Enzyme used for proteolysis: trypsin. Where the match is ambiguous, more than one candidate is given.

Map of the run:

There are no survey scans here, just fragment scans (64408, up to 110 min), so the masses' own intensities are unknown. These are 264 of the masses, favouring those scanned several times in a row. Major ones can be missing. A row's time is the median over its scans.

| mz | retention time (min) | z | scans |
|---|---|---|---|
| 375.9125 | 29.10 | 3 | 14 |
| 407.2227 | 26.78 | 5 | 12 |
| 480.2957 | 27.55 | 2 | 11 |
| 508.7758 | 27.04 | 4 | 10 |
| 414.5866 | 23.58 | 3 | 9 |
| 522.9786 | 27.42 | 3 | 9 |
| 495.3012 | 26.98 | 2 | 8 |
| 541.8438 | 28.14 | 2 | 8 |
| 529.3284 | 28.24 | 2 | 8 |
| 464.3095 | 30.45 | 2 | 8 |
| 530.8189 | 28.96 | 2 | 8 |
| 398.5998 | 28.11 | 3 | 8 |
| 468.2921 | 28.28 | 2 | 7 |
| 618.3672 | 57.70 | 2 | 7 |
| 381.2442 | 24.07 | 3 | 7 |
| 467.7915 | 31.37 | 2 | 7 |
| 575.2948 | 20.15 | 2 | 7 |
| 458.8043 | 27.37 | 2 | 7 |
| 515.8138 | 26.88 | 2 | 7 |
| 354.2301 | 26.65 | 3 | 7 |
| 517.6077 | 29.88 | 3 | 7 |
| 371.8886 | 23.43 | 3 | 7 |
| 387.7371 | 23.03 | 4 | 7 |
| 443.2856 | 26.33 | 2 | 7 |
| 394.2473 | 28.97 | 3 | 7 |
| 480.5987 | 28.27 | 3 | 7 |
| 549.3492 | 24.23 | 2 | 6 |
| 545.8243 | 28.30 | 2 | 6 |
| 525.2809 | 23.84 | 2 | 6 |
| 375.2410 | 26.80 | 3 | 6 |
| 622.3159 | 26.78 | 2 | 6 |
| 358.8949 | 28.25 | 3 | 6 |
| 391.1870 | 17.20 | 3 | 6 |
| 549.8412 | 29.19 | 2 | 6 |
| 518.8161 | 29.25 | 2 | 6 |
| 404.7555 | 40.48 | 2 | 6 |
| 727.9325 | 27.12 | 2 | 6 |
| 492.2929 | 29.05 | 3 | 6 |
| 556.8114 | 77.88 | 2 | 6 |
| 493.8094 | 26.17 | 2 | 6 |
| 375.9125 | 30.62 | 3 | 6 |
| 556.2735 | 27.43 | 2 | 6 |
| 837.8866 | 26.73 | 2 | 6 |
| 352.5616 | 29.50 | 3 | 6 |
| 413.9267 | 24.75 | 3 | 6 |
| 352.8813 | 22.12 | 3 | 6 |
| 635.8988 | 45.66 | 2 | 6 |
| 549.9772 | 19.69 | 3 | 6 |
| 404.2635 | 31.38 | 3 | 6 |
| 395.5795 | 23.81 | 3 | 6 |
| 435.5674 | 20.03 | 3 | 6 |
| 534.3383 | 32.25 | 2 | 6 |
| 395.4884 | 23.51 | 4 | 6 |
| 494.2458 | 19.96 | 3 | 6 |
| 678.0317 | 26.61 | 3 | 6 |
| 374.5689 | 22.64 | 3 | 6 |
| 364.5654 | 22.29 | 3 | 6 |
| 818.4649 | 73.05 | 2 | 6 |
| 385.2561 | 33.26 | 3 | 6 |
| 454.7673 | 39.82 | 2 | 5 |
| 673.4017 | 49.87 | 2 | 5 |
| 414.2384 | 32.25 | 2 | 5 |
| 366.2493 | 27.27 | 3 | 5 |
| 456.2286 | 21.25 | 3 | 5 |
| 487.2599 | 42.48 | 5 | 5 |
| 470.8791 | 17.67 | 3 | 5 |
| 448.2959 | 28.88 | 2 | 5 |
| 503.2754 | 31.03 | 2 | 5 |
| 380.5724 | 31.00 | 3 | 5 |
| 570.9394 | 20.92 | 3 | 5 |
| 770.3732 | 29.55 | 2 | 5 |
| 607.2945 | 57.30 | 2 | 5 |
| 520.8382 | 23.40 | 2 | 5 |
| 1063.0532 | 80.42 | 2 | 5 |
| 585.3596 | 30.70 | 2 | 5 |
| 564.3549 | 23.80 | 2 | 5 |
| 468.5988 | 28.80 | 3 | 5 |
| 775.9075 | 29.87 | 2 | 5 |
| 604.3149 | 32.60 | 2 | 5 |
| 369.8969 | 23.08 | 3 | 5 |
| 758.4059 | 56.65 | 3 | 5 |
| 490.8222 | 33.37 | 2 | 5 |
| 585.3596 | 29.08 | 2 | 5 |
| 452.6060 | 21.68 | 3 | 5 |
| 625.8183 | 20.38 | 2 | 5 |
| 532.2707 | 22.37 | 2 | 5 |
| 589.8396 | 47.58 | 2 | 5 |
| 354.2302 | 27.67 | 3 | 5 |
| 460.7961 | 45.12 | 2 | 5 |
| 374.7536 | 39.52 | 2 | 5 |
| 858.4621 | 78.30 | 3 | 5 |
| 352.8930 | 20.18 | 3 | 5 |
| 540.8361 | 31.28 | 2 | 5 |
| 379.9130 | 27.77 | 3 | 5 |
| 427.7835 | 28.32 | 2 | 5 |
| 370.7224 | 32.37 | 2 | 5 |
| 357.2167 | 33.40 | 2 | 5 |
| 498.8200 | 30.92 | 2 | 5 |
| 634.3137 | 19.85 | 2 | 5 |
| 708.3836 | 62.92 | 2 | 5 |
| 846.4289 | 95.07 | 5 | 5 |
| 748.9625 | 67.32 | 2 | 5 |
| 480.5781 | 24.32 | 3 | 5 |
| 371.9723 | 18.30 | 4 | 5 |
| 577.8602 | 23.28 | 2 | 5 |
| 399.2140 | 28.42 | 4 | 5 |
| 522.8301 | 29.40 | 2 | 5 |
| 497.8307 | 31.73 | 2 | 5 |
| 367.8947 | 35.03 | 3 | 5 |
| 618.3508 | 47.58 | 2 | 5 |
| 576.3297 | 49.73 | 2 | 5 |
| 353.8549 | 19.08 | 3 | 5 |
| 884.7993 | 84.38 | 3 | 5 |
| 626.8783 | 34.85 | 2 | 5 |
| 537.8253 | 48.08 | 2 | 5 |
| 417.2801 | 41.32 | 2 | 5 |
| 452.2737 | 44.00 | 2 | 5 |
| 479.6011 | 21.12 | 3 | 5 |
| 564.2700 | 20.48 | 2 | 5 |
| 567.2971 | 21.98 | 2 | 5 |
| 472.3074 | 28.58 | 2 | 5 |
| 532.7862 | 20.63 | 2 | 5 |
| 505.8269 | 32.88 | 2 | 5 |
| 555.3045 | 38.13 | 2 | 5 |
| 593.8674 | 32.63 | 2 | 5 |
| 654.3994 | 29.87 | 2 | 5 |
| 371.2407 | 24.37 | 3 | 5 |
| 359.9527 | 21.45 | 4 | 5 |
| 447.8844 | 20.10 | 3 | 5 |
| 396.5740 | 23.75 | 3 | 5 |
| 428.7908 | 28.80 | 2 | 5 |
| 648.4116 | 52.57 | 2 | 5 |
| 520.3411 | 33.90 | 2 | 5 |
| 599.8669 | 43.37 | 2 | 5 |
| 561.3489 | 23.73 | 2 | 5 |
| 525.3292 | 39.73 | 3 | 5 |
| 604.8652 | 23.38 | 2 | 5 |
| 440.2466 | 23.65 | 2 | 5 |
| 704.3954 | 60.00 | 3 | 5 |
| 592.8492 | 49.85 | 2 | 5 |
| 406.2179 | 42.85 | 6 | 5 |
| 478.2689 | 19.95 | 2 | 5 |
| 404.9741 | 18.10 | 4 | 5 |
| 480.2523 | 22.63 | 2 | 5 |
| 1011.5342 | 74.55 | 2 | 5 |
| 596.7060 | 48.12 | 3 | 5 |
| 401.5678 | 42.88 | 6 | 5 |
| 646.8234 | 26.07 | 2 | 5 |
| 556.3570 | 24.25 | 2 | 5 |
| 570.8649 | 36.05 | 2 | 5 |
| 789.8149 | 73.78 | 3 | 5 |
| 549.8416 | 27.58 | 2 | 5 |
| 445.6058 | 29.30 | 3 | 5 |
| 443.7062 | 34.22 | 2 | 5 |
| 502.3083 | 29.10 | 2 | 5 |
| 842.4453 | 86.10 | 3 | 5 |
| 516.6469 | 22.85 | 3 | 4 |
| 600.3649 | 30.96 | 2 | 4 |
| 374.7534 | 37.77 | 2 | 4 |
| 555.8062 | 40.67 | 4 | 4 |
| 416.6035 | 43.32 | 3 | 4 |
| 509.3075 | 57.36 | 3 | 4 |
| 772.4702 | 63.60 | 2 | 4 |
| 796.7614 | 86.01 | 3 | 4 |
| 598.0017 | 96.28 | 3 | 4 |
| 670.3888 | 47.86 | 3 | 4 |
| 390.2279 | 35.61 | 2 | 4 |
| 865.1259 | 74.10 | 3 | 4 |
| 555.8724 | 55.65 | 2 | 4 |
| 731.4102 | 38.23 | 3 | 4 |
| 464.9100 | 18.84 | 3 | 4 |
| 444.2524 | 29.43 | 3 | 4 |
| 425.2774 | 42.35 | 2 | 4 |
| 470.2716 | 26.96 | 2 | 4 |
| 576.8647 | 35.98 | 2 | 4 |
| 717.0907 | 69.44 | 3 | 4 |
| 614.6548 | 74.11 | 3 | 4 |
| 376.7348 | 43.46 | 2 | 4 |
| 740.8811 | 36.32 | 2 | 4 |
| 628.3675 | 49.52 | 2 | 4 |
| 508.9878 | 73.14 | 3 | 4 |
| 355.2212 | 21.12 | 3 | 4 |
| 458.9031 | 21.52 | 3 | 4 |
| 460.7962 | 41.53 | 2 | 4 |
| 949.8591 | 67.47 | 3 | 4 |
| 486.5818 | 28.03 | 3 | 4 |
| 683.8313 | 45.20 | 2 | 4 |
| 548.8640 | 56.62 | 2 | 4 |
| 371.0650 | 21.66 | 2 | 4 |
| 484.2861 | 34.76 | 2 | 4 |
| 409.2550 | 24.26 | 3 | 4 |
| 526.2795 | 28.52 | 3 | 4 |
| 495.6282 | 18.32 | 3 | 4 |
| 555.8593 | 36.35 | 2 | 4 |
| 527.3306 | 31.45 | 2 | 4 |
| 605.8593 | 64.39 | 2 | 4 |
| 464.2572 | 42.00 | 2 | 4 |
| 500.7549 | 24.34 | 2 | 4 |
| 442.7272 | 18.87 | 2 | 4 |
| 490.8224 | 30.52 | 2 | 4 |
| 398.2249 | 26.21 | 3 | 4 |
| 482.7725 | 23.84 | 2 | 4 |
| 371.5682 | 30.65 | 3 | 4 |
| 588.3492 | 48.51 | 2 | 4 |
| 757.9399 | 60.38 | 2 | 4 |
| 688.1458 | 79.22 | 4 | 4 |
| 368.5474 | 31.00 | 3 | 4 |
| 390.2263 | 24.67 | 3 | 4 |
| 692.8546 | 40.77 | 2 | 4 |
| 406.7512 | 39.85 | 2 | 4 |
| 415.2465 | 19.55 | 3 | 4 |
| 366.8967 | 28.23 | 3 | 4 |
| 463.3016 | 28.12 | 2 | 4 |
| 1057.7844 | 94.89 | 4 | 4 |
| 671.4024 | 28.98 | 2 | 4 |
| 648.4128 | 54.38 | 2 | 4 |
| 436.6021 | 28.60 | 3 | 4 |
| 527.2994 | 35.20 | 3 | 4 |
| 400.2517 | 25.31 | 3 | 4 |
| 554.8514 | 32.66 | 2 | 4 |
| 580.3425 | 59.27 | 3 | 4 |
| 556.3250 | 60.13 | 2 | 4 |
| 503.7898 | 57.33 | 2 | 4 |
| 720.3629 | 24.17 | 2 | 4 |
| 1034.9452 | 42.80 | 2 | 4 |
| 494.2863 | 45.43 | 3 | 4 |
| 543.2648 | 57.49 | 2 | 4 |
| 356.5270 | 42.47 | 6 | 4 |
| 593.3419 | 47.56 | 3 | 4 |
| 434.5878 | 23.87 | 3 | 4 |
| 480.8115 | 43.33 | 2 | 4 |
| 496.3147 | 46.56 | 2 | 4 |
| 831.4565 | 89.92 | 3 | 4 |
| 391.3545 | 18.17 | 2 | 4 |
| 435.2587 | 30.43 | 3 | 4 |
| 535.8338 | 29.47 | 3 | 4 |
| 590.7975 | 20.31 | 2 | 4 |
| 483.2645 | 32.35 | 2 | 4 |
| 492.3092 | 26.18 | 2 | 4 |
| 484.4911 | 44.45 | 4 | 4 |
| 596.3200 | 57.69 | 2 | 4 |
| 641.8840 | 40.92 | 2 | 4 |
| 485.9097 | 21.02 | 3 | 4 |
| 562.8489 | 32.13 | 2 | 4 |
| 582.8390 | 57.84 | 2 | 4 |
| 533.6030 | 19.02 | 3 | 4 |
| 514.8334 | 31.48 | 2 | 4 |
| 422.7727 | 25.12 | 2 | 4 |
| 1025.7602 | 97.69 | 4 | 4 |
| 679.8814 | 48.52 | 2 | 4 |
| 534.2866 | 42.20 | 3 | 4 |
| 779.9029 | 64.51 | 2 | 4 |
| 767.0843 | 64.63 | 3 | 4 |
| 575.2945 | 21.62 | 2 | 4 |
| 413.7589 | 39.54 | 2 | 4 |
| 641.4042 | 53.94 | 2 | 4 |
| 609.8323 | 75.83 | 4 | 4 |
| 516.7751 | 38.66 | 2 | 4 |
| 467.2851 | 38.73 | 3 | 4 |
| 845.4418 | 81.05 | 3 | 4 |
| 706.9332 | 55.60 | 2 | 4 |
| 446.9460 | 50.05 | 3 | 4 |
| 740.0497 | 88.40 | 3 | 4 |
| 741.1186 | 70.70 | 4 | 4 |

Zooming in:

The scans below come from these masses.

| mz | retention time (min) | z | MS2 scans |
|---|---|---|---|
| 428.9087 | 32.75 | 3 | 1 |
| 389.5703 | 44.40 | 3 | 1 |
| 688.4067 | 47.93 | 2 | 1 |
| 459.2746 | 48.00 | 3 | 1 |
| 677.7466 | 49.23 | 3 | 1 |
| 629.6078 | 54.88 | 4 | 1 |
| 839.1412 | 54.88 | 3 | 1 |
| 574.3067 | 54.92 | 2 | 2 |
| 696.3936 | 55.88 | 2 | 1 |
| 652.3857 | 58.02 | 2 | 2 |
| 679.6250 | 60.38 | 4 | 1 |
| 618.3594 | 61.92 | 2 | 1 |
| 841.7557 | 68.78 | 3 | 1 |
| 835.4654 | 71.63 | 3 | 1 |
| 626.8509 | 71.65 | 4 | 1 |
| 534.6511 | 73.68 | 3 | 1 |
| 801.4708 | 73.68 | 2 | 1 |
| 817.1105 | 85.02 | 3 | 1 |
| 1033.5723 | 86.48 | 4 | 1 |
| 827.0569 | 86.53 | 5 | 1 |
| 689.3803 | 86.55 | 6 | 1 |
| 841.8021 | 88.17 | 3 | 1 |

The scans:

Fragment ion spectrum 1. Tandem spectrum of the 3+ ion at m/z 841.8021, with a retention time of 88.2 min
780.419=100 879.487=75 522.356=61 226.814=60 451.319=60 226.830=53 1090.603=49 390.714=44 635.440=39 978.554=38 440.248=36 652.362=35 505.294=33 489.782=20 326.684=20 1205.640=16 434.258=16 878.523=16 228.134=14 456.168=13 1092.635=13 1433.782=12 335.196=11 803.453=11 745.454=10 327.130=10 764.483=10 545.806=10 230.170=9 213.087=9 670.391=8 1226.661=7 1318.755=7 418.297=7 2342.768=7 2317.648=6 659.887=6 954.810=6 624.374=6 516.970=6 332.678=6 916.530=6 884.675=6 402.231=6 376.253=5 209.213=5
Peak labels: {"y1": 451.319, "y2": 522.356, "y3": 635.440, "y4": 764.483, "y5": 878.523, "y7": 1090.603, "y7++": 545.806, "y8": 1205.640, "b1": 434.258, "b2": 505.294, "b3": 652.362, "b4": 780.419, "b5": 879.487, "b6": 978.554, "b9": 1318.755, "b10": 1433.782, "internal DP": 213.087, "internal QV": 228.134, "internal PDN": 327.130, "internal PDNE": 456.168}
Proposed peptide: (tmtpro)-EAFQVVLNLDPDNELAK(tmtpro)
Probability correct: 0.99
Next best: n/a

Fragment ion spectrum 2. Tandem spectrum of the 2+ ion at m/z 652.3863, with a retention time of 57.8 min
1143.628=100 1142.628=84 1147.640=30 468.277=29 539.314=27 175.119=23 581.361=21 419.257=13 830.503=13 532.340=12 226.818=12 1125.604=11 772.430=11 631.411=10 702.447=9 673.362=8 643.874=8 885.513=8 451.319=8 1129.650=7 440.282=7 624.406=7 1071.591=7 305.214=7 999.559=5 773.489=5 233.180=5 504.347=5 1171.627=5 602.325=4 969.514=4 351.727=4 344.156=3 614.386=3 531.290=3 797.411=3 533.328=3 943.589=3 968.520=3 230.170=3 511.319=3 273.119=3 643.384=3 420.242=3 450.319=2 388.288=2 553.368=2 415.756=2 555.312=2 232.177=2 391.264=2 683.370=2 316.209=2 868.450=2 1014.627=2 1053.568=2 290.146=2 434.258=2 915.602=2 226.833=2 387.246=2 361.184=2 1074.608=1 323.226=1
Peak labels: {"y1": 175.119, "y2": 290.146, "y3": 361.184, "y5": 531.290, "y6": 602.325, "y7": 673.362, "y8": 772.430, "y9": 885.513, "b1": 419.257, "b2": 532.340, "b3": 631.411, "b4": 702.447, "b5": 773.489, "b6": 830.503, "b7": 943.589, "b8": 1014.627, "b9": 1129.650, "y2-NH3": 273.119, "y3-NH3": 344.156, "y9-H2O++": 434.258, "b3-NH3": 614.386, "a1": 391.264, "a2": 504.347, "precursor-H2O++": 643.384, "precursor-NH3++": 643.874, "cleaved tag": 305.214}
Proposed peptide: (tmtpro)-NIVAAGLADR
Probability correct: 0.99
Next best: n/a

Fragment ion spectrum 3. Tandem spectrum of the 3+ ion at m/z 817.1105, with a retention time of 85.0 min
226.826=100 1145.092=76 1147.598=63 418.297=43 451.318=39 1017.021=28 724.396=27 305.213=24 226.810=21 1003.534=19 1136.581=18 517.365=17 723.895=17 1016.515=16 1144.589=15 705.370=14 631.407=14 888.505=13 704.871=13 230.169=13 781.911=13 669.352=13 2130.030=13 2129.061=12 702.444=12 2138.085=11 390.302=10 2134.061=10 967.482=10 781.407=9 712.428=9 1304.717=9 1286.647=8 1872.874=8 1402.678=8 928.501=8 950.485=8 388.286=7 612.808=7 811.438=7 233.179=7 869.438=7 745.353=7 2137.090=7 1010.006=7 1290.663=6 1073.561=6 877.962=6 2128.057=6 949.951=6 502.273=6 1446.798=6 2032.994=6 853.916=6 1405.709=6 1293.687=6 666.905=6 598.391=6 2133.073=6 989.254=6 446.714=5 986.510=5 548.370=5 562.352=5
Peak labels: {"y1": 451.318, "y2": 598.391, "y3": 712.428, "y5": 950.485, "y9": 1304.717, "y11++": 723.895, "y12++": 781.407, "y17++": 1016.515, "b1": 418.297, "b2": 517.365, "b3": 631.407, "b4": 702.444, "b6": 888.505, "b7": 1003.534, "b7-NH3": 986.510, "a1": 390.302, "precursor-NH3+++": 811.438, "cleaved tag": 305.213, "y11++ iso1": 724.396, "y12++ iso1": 781.911, "y17++ iso1": 1017.021}
Proposed peptide: (tmtpro)-IVNAADDAAGLAISENFK(tmtpro) + a sodium ion in place of a proton (+21.982 Da) (site open)
Probability correct: 0.90
Next best: n/a

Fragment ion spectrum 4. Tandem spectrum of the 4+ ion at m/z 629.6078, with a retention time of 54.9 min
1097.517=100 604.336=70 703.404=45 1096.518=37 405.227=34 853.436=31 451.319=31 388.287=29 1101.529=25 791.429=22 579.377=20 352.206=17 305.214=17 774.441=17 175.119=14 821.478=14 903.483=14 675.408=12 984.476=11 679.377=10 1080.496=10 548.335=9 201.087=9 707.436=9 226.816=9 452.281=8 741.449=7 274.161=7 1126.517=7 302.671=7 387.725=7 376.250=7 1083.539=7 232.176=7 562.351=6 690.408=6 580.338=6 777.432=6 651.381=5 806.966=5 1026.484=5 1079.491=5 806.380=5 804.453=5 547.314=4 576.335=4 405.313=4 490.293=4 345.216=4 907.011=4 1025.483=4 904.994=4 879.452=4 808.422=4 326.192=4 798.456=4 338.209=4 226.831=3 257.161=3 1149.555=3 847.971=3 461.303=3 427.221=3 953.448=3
Peak labels: {"y1": 451.319, "y2": 579.377, "y3": 707.436, "y4": 821.478, "y7++": 741.449, "y8++": 806.966, "y10++": 907.011, "b1": 376.250, "b2": 490.293, "b3": 547.314, "b4": 604.336, "b5": 703.404, "b6": 774.441, "b7": 903.483, "b9": 1149.555, "b10++": 791.429, "b11++": 847.971, "b12++": 904.994, "y2-NH3": 562.351, "y3-NH3": 690.408, "y4-NH3": 804.453, "y8-NH3++": 798.456, "a5": 675.408, "internal MDK(tmtpro)": 679.377, "internal EMDK(tmtpro)": 808.422, "cleaved tag": 305.214}
Proposed peptide: (tmtpro)-ANGGVAEMDK(tmtpro)INQQK(tmtpro)
Probability correct: 0.99
Next best: n/a
Likely co-fragmented peptide: (tmtpro)-FQASDMVR, charge 2, m/z 629.33; its peaks: y1 175.119, y3 405.227, b2 580.338, b3 651.381, y7 806.380, b5 853.436, b6 984.476, b7 1083.539

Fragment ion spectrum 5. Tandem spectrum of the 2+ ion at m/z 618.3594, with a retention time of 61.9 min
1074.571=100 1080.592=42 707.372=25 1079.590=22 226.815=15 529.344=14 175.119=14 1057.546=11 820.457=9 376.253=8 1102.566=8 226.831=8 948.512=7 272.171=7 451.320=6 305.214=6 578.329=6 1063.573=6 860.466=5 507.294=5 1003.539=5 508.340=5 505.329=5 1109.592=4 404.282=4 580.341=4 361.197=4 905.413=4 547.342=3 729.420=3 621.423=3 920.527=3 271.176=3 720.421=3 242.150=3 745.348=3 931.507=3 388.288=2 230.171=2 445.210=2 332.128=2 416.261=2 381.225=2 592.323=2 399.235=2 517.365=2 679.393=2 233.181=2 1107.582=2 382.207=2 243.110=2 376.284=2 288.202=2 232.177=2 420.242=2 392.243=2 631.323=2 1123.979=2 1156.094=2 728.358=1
Peak labels: {"y1": 175.119, "y2": 288.202, "y3": 416.261, "y4": 529.344, "y6": 729.420, "y7": 860.466, "b1": 376.253, "b2": 507.294, "b3": 578.329, "b4": 707.372, "b5": 820.457, "b6": 948.512, "y2-NH3": 271.176, "y3-NH3": 399.235, "internal MAE": 332.128, "internal MAEL": 445.210, "cleaved tag": 305.214}
Proposed peptide: (tmtpro)-AMAELQIR
Probability correct: 0.99
Next best: n/a

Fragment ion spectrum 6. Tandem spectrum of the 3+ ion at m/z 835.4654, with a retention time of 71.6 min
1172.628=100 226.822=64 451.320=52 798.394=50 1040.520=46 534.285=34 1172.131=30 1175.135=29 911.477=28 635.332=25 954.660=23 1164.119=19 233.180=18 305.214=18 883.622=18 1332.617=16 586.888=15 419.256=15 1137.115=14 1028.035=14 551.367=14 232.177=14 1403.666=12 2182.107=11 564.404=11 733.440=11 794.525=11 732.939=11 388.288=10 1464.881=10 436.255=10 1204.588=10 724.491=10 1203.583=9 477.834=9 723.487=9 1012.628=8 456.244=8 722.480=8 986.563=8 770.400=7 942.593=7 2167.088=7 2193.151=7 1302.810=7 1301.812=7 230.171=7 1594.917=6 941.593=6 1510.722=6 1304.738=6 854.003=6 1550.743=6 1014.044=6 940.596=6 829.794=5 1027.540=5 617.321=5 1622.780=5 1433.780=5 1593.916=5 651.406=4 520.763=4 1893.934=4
Peak labels: {"y1": 451.320, "y2": 883.622, "y3": 954.660, "y3++": 477.834, "y4++": 551.367, "y5++": 586.888, "y6": 1301.812, "y6++": 651.406, "y7": 1464.881, "y7++": 732.939, "y8": 1593.916, "y9++": 854.003, "b1": 419.256, "b2": 534.285, "b3": 635.332, "b4": 798.394, "b5": 911.477, "b6": 1040.520, "b7": 1203.583, "b8": 1332.617, "b9": 1403.666, "b10": 1550.743, "b12++": 1027.540, "b3-H2O": 617.321, "a4": 770.400, "precursor-NH3+++": 829.794, "cleaved tag": 305.214, "y7++ iso1": 733.440, "b7 iso1": 1204.588, "y6 iso1": 1302.810, "y8 iso1": 1594.917}
Proposed peptide: (tmtpro)-NDTYLEYEAFAK(tmtpro)K(tmtpro)
Probability correct: 0.99
Next best: n/a

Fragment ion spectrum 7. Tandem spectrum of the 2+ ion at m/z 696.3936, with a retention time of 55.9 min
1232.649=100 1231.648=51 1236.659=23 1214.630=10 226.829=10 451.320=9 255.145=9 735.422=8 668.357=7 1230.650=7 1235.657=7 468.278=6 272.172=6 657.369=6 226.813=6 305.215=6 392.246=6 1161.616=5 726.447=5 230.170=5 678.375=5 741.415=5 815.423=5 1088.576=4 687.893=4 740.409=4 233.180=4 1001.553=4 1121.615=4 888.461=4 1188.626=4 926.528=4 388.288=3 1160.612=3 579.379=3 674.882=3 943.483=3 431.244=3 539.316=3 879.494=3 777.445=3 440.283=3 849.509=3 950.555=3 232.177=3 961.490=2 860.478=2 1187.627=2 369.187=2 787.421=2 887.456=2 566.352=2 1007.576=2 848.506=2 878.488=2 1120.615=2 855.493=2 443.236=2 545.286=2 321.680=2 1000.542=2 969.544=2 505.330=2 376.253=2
Peak labels: {"y2": 272.172, "y4": 443.236, "y6": 657.369, "y8": 887.456, "y9": 1000.542, "b1": 392.246, "b2": 505.330, "b4": 735.422, "b5": 848.506, "b8": 1120.615, "y2-NH3": 255.145, "y3-NH3": 369.187, "cleaved tag": 305.215}
Proposed peptide: (tmtpro)-SLTELTGNPR
Probability correct: 0.90
Next best: n/a

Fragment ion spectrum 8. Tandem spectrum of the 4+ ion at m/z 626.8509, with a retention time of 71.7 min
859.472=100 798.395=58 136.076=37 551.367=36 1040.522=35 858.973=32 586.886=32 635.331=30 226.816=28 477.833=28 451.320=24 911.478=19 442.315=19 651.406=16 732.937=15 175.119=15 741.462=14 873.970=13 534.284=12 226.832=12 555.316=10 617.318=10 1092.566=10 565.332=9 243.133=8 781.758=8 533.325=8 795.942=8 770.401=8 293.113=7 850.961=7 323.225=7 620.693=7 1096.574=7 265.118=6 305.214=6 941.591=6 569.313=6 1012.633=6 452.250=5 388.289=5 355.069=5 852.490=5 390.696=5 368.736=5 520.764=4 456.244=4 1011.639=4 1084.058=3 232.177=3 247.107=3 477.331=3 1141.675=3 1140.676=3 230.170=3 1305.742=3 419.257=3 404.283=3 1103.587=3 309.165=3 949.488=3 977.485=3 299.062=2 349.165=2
Same neutral mass as scan 6, in a different charge state and at about the same time. The peaks in common include scan 6's b5, b6, y1, y3++, y4++, y5++, y6++ and y7++.
Peak labels: {"y1": 451.320, "y2++": 442.315, "y3++": 477.833, "y4++": 551.367, "y5++": 586.886, "y6++": 651.406, "y7++": 732.937, "b1": 419.257, "b2": 534.284, "b3": 635.331, "b4": 798.395, "b5": 911.478, "b6": 1040.522, "b3-H2O": 617.318, "a4": 770.401, "internal LE": 243.133, "internal TY-H2O": 247.107, "internal TY": 265.118, "internal EY": 293.113, "Imm-Y": 136.076, "cleaved tag": 305.214}
Proposed peptide: (tmtpro)-NDTYLEYEAFAK(tmtpro)K(tmtpro)
Probability correct: 0.99
Next best: n/a

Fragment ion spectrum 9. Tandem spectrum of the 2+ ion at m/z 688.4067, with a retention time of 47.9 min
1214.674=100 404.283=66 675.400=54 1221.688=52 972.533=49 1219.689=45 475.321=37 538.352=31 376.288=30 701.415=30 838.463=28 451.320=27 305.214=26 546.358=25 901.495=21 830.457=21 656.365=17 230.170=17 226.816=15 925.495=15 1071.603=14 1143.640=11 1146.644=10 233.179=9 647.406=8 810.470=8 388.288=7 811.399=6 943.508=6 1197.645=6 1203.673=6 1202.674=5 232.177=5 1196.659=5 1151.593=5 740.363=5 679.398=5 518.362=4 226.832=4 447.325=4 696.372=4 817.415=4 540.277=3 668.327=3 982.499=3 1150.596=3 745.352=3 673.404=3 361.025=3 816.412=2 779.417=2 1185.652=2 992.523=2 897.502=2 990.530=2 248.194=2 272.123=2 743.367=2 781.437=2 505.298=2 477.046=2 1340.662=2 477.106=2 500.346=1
Peak labels: {"y1": 451.320, "y2": 538.352, "y3": 701.415, "y4": 830.457, "y5": 901.495, "y6": 972.533, "b1": 404.283, "b2": 475.321, "b3": 546.358, "b4": 675.400, "b5": 838.463, "b6": 925.495, "a1": 376.288, "a2": 447.325, "a3": 518.362, "a4": 647.406, "a5": 810.470, "a6": 897.502, "precursor-H2O++": 679.398, "internal AAE": 272.123, "cleaved tag": 305.214}
Proposed peptide: (tmtpro)-VAAEYSK(tmtpro)
Probability correct: 0.99
Next best: n/a

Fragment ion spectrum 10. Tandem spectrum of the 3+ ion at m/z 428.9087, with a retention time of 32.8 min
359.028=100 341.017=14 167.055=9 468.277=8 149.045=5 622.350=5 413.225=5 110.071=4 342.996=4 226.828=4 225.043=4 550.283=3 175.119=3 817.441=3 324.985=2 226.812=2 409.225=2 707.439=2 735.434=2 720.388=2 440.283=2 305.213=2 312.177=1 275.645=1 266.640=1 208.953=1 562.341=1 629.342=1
Peak labels: {"y1": 175.119, "y2": 312.177, "y3": 413.225, "y4": 550.283, "y4++": 275.645, "y6": 720.388, "y7": 817.441, "y7++": 409.225, "b1": 468.277, "b3": 622.350, "b4": 735.434, "y4-H2O++": 266.640, "a1": 440.283, "a4": 707.439, "Imm-H": 110.071, "cleaved tag": 305.213}
Proposed peptide: (tmtpro)-YPGLHTHR
Probability correct: 0.99
Next best: n/a

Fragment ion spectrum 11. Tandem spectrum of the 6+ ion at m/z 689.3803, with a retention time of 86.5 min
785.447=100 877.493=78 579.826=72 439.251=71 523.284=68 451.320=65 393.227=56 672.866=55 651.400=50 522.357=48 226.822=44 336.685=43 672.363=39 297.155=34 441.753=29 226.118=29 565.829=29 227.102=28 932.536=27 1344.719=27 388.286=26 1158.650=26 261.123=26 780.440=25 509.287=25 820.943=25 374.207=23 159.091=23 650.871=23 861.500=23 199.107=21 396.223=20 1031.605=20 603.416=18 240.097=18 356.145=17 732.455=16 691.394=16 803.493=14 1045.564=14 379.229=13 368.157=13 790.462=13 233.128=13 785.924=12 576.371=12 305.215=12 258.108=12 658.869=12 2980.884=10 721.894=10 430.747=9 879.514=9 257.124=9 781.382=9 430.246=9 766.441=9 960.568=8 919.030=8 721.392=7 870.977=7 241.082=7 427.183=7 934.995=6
Peak labels: {"y1": 451.320, "y2": 522.357, "y3": 651.400, "y4": 780.440, "y5": 877.493, "y5++": 439.251, "y11++": 919.030, "b3": 672.363, "b3++": 336.685, "b4": 785.447, "b4++": 393.227, "b5++": 441.753, "b6": 1045.564, "b6++": 523.284, "b7": 1158.650, "b7++": 579.826, "b8": 1344.719, "b8++": 672.866, "b9++": 721.392, "b11++": 820.943, "b13++": 934.995, "y5-H2O++": 430.246, "internal PE-CO": 199.107, "internal PQ": 226.118, "internal PE": 227.102, "internal PY-CO": 233.128, "internal EQ-H2O": 240.097, "internal QQ": 257.124, "internal EQ": 258.108, "internal PY": 261.123, "internal PQA": 297.155, "internal PEE": 356.145, "internal IPY": 374.207, "internal PQAV": 396.223, "internal PEEA": 427.183, "internal GLK(tmtpro)": 603.416, "internal K(tmtpro)EE": 691.394, "internal GLK(tmtpro)E": 732.455, "internal K(tmtpro)EEV": 790.462, "Imm-W": 159.091, "cleaved tag": 305.215, "y5-H2O++ iso1": 430.747, "b9++ iso1": 721.894}
Proposed peptide: (tmtpro)-THEIPYIWPQAVEQQVAGLK(tmtpro)EEVPEEAK(tmtpro)
Probability correct: 0.99
Next best: n/a

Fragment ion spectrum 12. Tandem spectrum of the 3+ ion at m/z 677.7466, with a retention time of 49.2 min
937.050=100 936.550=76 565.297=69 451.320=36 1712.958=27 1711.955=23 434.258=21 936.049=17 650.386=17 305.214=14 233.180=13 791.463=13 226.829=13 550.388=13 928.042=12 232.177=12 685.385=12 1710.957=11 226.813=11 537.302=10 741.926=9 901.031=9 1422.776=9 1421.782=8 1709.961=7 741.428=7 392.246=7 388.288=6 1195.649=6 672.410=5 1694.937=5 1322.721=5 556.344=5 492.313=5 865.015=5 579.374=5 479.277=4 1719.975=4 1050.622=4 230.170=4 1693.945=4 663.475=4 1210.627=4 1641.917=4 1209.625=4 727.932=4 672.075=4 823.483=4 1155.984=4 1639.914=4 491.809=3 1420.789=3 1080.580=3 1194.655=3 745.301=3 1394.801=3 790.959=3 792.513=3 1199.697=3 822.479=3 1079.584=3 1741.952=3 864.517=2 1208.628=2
Peak labels: {"y1": 451.320, "y2": 550.388, "y3": 663.475, "y4": 792.513, "b1": 392.246, "b2": 479.277, "b4++": 491.809, "b8++": 741.428, "b9++": 790.959, "precursor-NH3+++": 672.075, "cleaved tag": 305.214, "precursor-NH3+++ iso1": 672.410, "b8++ iso1": 741.926}
Proposed peptide: (tmtpro)-SSAK(tmtpro)QEELVK(tmtpro)
Probability correct: 0.90
Next best: n/a

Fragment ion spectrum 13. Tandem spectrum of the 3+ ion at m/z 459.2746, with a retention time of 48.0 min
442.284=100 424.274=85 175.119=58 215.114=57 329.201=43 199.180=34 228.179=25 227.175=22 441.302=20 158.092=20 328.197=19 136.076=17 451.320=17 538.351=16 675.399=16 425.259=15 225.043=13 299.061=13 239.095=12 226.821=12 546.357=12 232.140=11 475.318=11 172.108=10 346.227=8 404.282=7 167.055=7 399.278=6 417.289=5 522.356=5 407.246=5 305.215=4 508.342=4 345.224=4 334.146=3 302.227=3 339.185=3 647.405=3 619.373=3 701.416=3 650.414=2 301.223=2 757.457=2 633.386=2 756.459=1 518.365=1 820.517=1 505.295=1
The same neutral mass as scan 9, in a different charge state and at about the same time. Recurring here: scan 9's b1, b2, b3, b4, y1, y2 and y3.
Peak labels: {"y1": 451.320, "y2": 538.351, "y3": 701.416, "b1": 404.282, "b2": 475.318, "b3": 546.357, "b4": 675.399, "a3": 518.365, "a4": 647.405, "Imm-Y": 136.076, "cleaved tag": 305.215}
Proposed peptide: (tmtpro)-VAAEYSK(tmtpro)
Probability correct: 0.90
Next best: n/a

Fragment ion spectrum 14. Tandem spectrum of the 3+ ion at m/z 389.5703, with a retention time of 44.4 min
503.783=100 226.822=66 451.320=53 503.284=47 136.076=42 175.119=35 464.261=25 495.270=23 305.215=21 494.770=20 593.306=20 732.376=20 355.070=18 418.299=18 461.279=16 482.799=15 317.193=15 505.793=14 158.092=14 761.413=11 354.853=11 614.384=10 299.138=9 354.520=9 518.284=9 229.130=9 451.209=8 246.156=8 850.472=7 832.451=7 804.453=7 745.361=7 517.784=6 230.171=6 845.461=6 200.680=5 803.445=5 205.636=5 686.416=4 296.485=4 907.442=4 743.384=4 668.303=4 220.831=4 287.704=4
Peak labels: {"y1": 175.119, "y2": 246.156, "y3": 317.193, "y4": 464.261, "y5": 593.306, "b1": 418.299, "b2++": 287.704, "b5++": 461.279, "y1-NH3": 158.092, "y2-NH3": 229.130, "y6-NH3": 732.376, "b3-NH3": 686.416, "cleaved tag": 305.215}
Proposed peptide: (tmtpro)-IREFAAR
Probability correct: 0.85
Next best: (tmtpro)-LERFAAR, 0.15

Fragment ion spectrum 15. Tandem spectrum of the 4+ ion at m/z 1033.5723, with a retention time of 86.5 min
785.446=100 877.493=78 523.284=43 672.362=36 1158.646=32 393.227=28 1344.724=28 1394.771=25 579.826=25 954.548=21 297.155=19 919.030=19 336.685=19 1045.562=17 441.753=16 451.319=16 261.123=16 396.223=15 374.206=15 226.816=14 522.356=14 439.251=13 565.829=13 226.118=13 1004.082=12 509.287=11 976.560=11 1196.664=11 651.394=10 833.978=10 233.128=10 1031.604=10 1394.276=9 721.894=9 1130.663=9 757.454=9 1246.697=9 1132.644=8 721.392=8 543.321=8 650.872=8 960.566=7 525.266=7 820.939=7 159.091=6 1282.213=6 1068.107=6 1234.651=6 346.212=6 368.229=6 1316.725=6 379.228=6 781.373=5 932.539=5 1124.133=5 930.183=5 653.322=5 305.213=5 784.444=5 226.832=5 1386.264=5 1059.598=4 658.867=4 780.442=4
The same neutral mass as scan 11, at another charge and at about the same time. The peaks in common include scan 11's b11++, y1, y2, y3, y4, y5, y5++ and y11++.
Peak labels: {"y1": 451.319, "y2": 522.356, "y3": 651.394, "y4": 780.442, "y5": 877.493, "y5++": 439.251, "y6": 976.560, "y8": 1234.651, "y9++": 833.978, "y11++": 919.030, "y12++": 954.548, "y13++": 1004.082, "y14++": 1068.107, "y16++": 1196.664, "y20++": 1394.276, "b2": 543.321, "b3": 672.362, "b3++": 336.685, "b4": 785.446, "b4++": 393.227, "b5++": 441.753, "b6": 1045.562, "b6++": 523.284, "b7": 1158.646, "b7++": 579.826, "b8": 1344.724, "b9++": 721.392, "b11++": 820.939, "y14-NH3++": 1059.598, "a4": 757.454, "a8": 1316.725, "internal PQ": 226.118, "internal PY-CO": 233.128, "internal PY": 261.123, "internal PQA": 297.155, "internal IPY": 374.206, "internal PQAV": 396.223, "internal PQAVE": 525.266, "internal PQAVEQ": 653.322, "Imm-W": 159.091, "cleaved tag": 305.213, "b9++ iso1": 721.894, "y20++ iso1": 1394.771}
Proposed peptide: (tmtpro)-THEIPYIWPQAVEQQVAGLK(tmtpro)EEVPEEAK(tmtpro)
Probability correct: 0.99
Next best: n/a

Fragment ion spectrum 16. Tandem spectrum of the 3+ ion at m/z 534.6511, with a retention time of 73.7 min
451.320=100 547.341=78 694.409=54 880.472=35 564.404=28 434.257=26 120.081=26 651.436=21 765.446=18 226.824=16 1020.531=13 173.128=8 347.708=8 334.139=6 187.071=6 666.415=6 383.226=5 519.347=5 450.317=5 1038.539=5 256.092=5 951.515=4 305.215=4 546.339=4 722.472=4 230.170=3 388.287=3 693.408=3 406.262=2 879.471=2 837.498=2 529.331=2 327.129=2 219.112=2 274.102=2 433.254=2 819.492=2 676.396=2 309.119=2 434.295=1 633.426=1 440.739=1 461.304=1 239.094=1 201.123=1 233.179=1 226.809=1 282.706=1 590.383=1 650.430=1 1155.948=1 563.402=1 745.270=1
Peak labels: {"y1": 451.320, "y2": 564.404, "y2++": 282.706, "y3": 651.436, "y4": 722.472, "y5": 837.498, "b1": 434.257, "b2": 547.341, "b3": 694.409, "b4": 765.446, "b5": 880.472, "b6": 951.515, "b7": 1038.539, "y1-NH3": 434.295, "y3-H2O": 633.426, "y5-H2O": 819.492, "b2-H2O": 529.331, "b3-H2O": 676.396, "b7-H2O": 1020.531, "a1": 406.262, "a2": 519.347, "a3": 666.415, "internal SI-CO": 173.128, "internal AD": 187.071, "internal SI": 201.123, "internal FA": 219.112, "internal DAS-H2O": 256.092, "internal DAS": 274.102, "internal FAD": 334.139, "Imm-F": 120.081, "cleaved tag": 305.215}
Proposed peptide: (tmtpro)-ELFADASIK(tmtpro)
Probability correct: 0.99
Next best: n/a

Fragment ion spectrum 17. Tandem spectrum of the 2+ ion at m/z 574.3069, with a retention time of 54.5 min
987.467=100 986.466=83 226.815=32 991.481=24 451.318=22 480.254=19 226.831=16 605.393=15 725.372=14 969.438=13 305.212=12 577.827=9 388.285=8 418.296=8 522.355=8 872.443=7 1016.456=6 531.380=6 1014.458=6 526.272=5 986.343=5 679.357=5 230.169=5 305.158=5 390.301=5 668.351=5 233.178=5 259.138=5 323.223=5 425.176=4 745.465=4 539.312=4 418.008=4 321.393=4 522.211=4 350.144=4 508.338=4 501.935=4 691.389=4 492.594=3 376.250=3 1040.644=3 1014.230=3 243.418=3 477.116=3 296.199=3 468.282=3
Peak labels: {"y4": 480.254, "b2": 539.312, "b3": 668.351, "b4": 725.372, "b5": 872.443, "y2-NH3": 259.138, "cleaved tag": 305.212}
Proposed peptide: (tmtpro)-FSEGFTR
Probability correct: 0.90
Next best: n/a

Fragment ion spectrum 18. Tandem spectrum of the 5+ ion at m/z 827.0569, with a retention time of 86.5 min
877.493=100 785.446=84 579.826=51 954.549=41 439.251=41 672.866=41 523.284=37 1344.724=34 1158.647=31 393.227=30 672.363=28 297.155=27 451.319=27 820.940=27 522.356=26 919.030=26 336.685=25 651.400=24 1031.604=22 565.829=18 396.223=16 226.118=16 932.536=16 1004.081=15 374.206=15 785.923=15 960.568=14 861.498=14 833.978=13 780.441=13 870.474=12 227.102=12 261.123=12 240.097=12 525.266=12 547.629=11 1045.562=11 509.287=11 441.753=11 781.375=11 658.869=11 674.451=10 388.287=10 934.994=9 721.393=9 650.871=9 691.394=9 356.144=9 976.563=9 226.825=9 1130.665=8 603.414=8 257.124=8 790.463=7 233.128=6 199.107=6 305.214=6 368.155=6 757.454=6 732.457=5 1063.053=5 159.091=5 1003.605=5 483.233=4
The same neutral mass as scan 11, at another charge and at about the same time. The peaks in common include scan 11's b13++, y1, y2, y3, y4, y5, y5++ and y11++.
Peak labels: {"y1": 451.319, "y2": 522.356, "y3": 651.400, "y4": 780.441, "y5": 877.493, "y5++": 439.251, "y6": 976.563, "y9++": 833.978, "y11++": 919.030, "y12++": 954.549, "y13++": 1004.081, "b3": 672.363, "b3++": 336.685, "b4": 785.446, "b4++": 393.227, "b5++": 441.753, "b6": 1045.562, "b6++": 523.284, "b7": 1158.647, "b7++": 579.826, "b8": 1344.724, "b8++": 672.866, "b9++": 721.393, "b11++": 820.940, "b12++": 870.474, "b13++": 934.994, "b15++": 1063.053, "a4": 757.454, "internal PE-CO": 199.107, "internal PQ": 226.118, "internal PE": 227.102, "internal PY-CO": 233.128, "internal QQ": 257.124, "internal PY": 261.123, "internal PQA": 297.155, "internal PEE": 356.144, "internal IPY": 374.206, "internal PQAV": 396.223, "internal WPQA": 483.233, "internal PQAVE": 525.266, "internal GLK(tmtpro)": 603.414, "internal AGLK(tmtpro)": 674.451, "internal K(tmtpro)EE": 691.394, "internal GLK(tmtpro)E": 732.457, "internal K(tmtpro)EEV": 790.463, "Imm-W": 159.091, "cleaved tag": 305.214}
Proposed peptide: (tmtpro)-THEIPYIWPQAVEQQVAGLK(tmtpro)EEVPEEAK(tmtpro)
Probability correct: 0.99
Next best: n/a

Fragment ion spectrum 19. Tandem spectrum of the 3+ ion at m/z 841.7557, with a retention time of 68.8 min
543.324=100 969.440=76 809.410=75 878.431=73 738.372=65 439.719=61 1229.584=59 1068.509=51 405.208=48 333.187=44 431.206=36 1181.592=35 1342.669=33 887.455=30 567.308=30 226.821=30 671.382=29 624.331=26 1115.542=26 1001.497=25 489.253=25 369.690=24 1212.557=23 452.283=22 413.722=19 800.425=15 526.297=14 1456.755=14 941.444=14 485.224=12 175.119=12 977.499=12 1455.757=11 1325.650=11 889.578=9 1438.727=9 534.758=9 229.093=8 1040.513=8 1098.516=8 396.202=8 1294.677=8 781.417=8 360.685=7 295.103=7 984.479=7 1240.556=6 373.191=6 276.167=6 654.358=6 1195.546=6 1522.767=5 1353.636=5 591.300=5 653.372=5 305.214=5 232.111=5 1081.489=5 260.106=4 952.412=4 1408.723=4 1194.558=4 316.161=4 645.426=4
Peak labels: {"y1": 175.119, "y2": 276.167, "y3": 333.187, "y5": 543.324, "y6": 671.382, "y7": 800.425, "y8": 887.455, "y9": 1001.497, "y10": 1115.542, "y11": 1229.584, "y12": 1342.669, "y13": 1455.757, "b1": 452.283, "b2": 567.308, "b3": 624.331, "b4": 738.372, "b5": 809.410, "b6": 969.440, "b7": 1068.509, "b8": 1181.592, "b9": 1294.677, "b10": 1408.723, "b11": 1522.767, "y3-NH3": 316.161, "y5-NH3": 526.297, "y6-H2O": 653.372, "y6-NH3": 654.358, "y9-NH3": 984.479, "y10-NH3": 1098.516, "y11-NH3": 1212.557, "y12-NH3": 1325.650, "y13-NH3": 1438.727, "b6-NH3": 952.412, "a5": 781.417, "a6": 941.444, "a7": 1040.513, "internal NN": 229.093, "internal C(cam)V-CO": 232.111, "internal C(cam)V": 260.106, "internal C(cam)VL": 373.191, "cleaved tag": 305.214, "y13 iso1": 1456.755}
Proposed peptide: (tmtpro)-FDGNAC(cam)VLLNNNSEQPIGTR
Probability correct: 0.50
Next best: (tmtpro)-FDGNAC(cam)VILNNNSEQPIGTR, 0.50

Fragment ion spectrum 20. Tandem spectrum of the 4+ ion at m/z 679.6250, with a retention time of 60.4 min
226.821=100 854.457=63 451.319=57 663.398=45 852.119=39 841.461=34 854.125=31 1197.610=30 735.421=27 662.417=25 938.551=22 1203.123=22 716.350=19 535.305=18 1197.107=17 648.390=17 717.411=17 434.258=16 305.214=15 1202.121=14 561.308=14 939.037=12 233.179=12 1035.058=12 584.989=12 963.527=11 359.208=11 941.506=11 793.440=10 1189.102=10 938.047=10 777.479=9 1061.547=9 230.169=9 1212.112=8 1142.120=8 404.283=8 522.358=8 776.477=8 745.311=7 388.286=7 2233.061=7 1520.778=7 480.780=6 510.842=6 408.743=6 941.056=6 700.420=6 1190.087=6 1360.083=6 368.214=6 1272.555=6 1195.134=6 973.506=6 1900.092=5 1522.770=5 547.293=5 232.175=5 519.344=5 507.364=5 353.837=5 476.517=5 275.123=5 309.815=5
Peak labels: {"y1": 451.319, "y3++": 510.842, "y8++": 841.461, "y8+++": 561.308, "y9+++": 584.989, "y10++": 941.506, "b1": 434.258, "b2": 535.305, "b3": 648.390, "b4": 735.421, "b6": 963.527, "b4-H2O": 717.411, "cleaved tag": 305.214}
Proposed peptide: (tmtpro)-ETISVEAPYDYTHK(tmtpro)K(tmtpro) with a sodium ion in place of a proton (+21.982 Da) (unlocalised)
Probability correct: 0.90
Next best: n/a

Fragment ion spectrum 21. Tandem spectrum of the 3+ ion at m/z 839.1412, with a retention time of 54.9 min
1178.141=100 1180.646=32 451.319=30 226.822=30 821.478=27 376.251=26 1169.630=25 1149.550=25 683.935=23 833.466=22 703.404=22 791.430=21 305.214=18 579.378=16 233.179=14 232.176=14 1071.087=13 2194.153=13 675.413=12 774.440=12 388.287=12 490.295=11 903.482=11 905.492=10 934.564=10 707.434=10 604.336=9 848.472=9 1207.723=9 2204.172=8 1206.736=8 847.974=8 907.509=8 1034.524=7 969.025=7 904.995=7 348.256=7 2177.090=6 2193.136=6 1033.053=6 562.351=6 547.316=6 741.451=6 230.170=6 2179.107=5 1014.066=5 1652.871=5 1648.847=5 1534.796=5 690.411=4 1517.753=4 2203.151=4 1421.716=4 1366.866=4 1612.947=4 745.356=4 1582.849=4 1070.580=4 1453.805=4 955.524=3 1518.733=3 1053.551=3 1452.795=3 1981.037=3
The same neutral mass as scan 4, in a different charge state and at about the same time. Recurring here: that scan's b10++, b11++, b12++, y1, y2, y3, y4 and y7++.
Peak labels: {"y1": 451.319, "y2": 579.378, "y3": 707.434, "y4": 821.478, "y5": 934.564, "y6": 1366.866, "y6++": 683.935, "y7++": 741.451, "y14++": 1070.580, "b1": 376.251, "b2": 490.295, "b3": 547.316, "b4": 604.336, "b5": 703.404, "b6": 774.440, "b7": 903.482, "b8": 1034.524, "b9": 1149.550, "b10++": 791.430, "b11++": 847.974, "b12++": 904.995, "b13++": 969.025, "b14++": 1033.053, "y2-NH3": 562.351, "y3-NH3": 690.411, "a1": 348.256, "a5": 675.413, "precursor-NH3+++": 833.466, "cleaved tag": 305.214, "b11++ iso1": 848.472, "b12++ iso1": 905.492}
Proposed peptide: (tmtpro)-ANGGVAEMDK(tmtpro)INQQK(tmtpro)
Probability correct: 0.99
Next best: n/a

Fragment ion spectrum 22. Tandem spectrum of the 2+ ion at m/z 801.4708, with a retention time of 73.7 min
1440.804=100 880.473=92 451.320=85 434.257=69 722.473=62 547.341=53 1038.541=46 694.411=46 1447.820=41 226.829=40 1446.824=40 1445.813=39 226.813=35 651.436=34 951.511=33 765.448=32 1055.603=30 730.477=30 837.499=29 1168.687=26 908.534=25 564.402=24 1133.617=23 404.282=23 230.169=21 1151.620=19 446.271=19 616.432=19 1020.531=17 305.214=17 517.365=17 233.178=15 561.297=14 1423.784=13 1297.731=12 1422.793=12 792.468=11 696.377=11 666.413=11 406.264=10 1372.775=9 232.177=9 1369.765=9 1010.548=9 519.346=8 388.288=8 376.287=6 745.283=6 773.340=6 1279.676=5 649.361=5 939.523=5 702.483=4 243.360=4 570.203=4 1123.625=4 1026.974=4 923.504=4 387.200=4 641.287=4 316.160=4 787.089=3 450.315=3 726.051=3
Same neutral mass as scan 16, at another charge and at about the same time. Shared peaks include scan 16's b5, b6, b7, y1, y2, y3, y4 and y5.
Peak labels: {"y1": 451.320, "y2": 564.402, "y3": 651.436, "y4": 722.473, "y5": 837.499, "y6": 908.534, "y7": 1055.603, "y8": 1168.687, "b1": 434.257, "b2": 547.341, "b3": 694.411, "b4": 765.448, "b5": 880.473, "b6": 951.511, "b7": 1038.541, "b8": 1151.620, "b7-H2O": 1020.531, "b8-H2O": 1133.617, "a1": 406.264, "a2": 519.346, "a3": 666.413, "a7": 1010.548, "a8": 1123.625, "precursor-H2O++": 792.468, "cleaved tag": 305.214}
Proposed peptide: (tmtpro)-ELFADASIK(tmtpro)
Probability correct: 0.99
Next best: n/a

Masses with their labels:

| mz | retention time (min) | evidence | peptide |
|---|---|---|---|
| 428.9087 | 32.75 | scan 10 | (tmtpro)-YPGLHTHR |
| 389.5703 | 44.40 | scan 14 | (tmtpro)-IREFAAR |
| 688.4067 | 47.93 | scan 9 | (tmtpro)-VAAEYSK(tmtpro) |
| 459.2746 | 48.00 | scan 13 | (tmtpro)-VAAEYSK(tmtpro) |
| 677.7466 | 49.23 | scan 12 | (tmtpro)-SSAK(tmtpro)QEELVK(tmtpro) |
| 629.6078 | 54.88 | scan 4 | (tmtpro)-ANGGVAEMDK(tmtpro)INQQK(tmtpro) |
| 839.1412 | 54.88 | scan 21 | (tmtpro)-ANGGVAEMDK(tmtpro)INQQK(tmtpro) |
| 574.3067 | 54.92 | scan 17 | (tmtpro)-FSEGFTR |
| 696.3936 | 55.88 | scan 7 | (tmtpro)-SLTELTGNPR |
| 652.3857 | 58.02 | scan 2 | (tmtpro)-NIVAAGLADR |
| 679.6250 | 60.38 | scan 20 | (tmtpro)-ETISVEAPYDYTHK(tmtpro)K(tmtpro) + a sodium ion in place of a proton (+21.982 Da) (site open) |
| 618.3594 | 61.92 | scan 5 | (tmtpro)-AMAELQIR |
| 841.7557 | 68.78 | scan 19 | (tmtpro)-FDGNAC(cam)VLLNNNSEQPIGTR (I or L uncertain) |
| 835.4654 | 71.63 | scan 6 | (tmtpro)-NDTYLEYEAFAK(tmtpro)K(tmtpro) |
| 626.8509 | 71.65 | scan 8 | (tmtpro)-NDTYLEYEAFAK(tmtpro)K(tmtpro) |
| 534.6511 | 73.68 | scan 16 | (tmtpro)-ELFADASIK(tmtpro) |
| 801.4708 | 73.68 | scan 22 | (tmtpro)-ELFADASIK(tmtpro) |
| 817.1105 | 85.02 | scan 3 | (tmtpro)-IVNAADDAAGLAISENFK(tmtpro) and a sodium ion in place of a proton (+21.982 Da), position not fixed by the fragments |
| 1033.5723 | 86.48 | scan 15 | (tmtpro)-THEIPYIWPQAVEQQVAGLK(tmtpro)EEVPEEAK(tmtpro) |
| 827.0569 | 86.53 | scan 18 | (tmtpro)-THEIPYIWPQAVEQQVAGLK(tmtpro)EEVPEEAK(tmtpro) |
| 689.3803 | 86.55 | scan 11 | (tmtpro)-THEIPYIWPQAVEQQVAGLK(tmtpro)EEVPEEAK(tmtpro) |
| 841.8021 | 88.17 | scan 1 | (tmtpro)-EAFQVVLNLDPDNELAK(tmtpro) |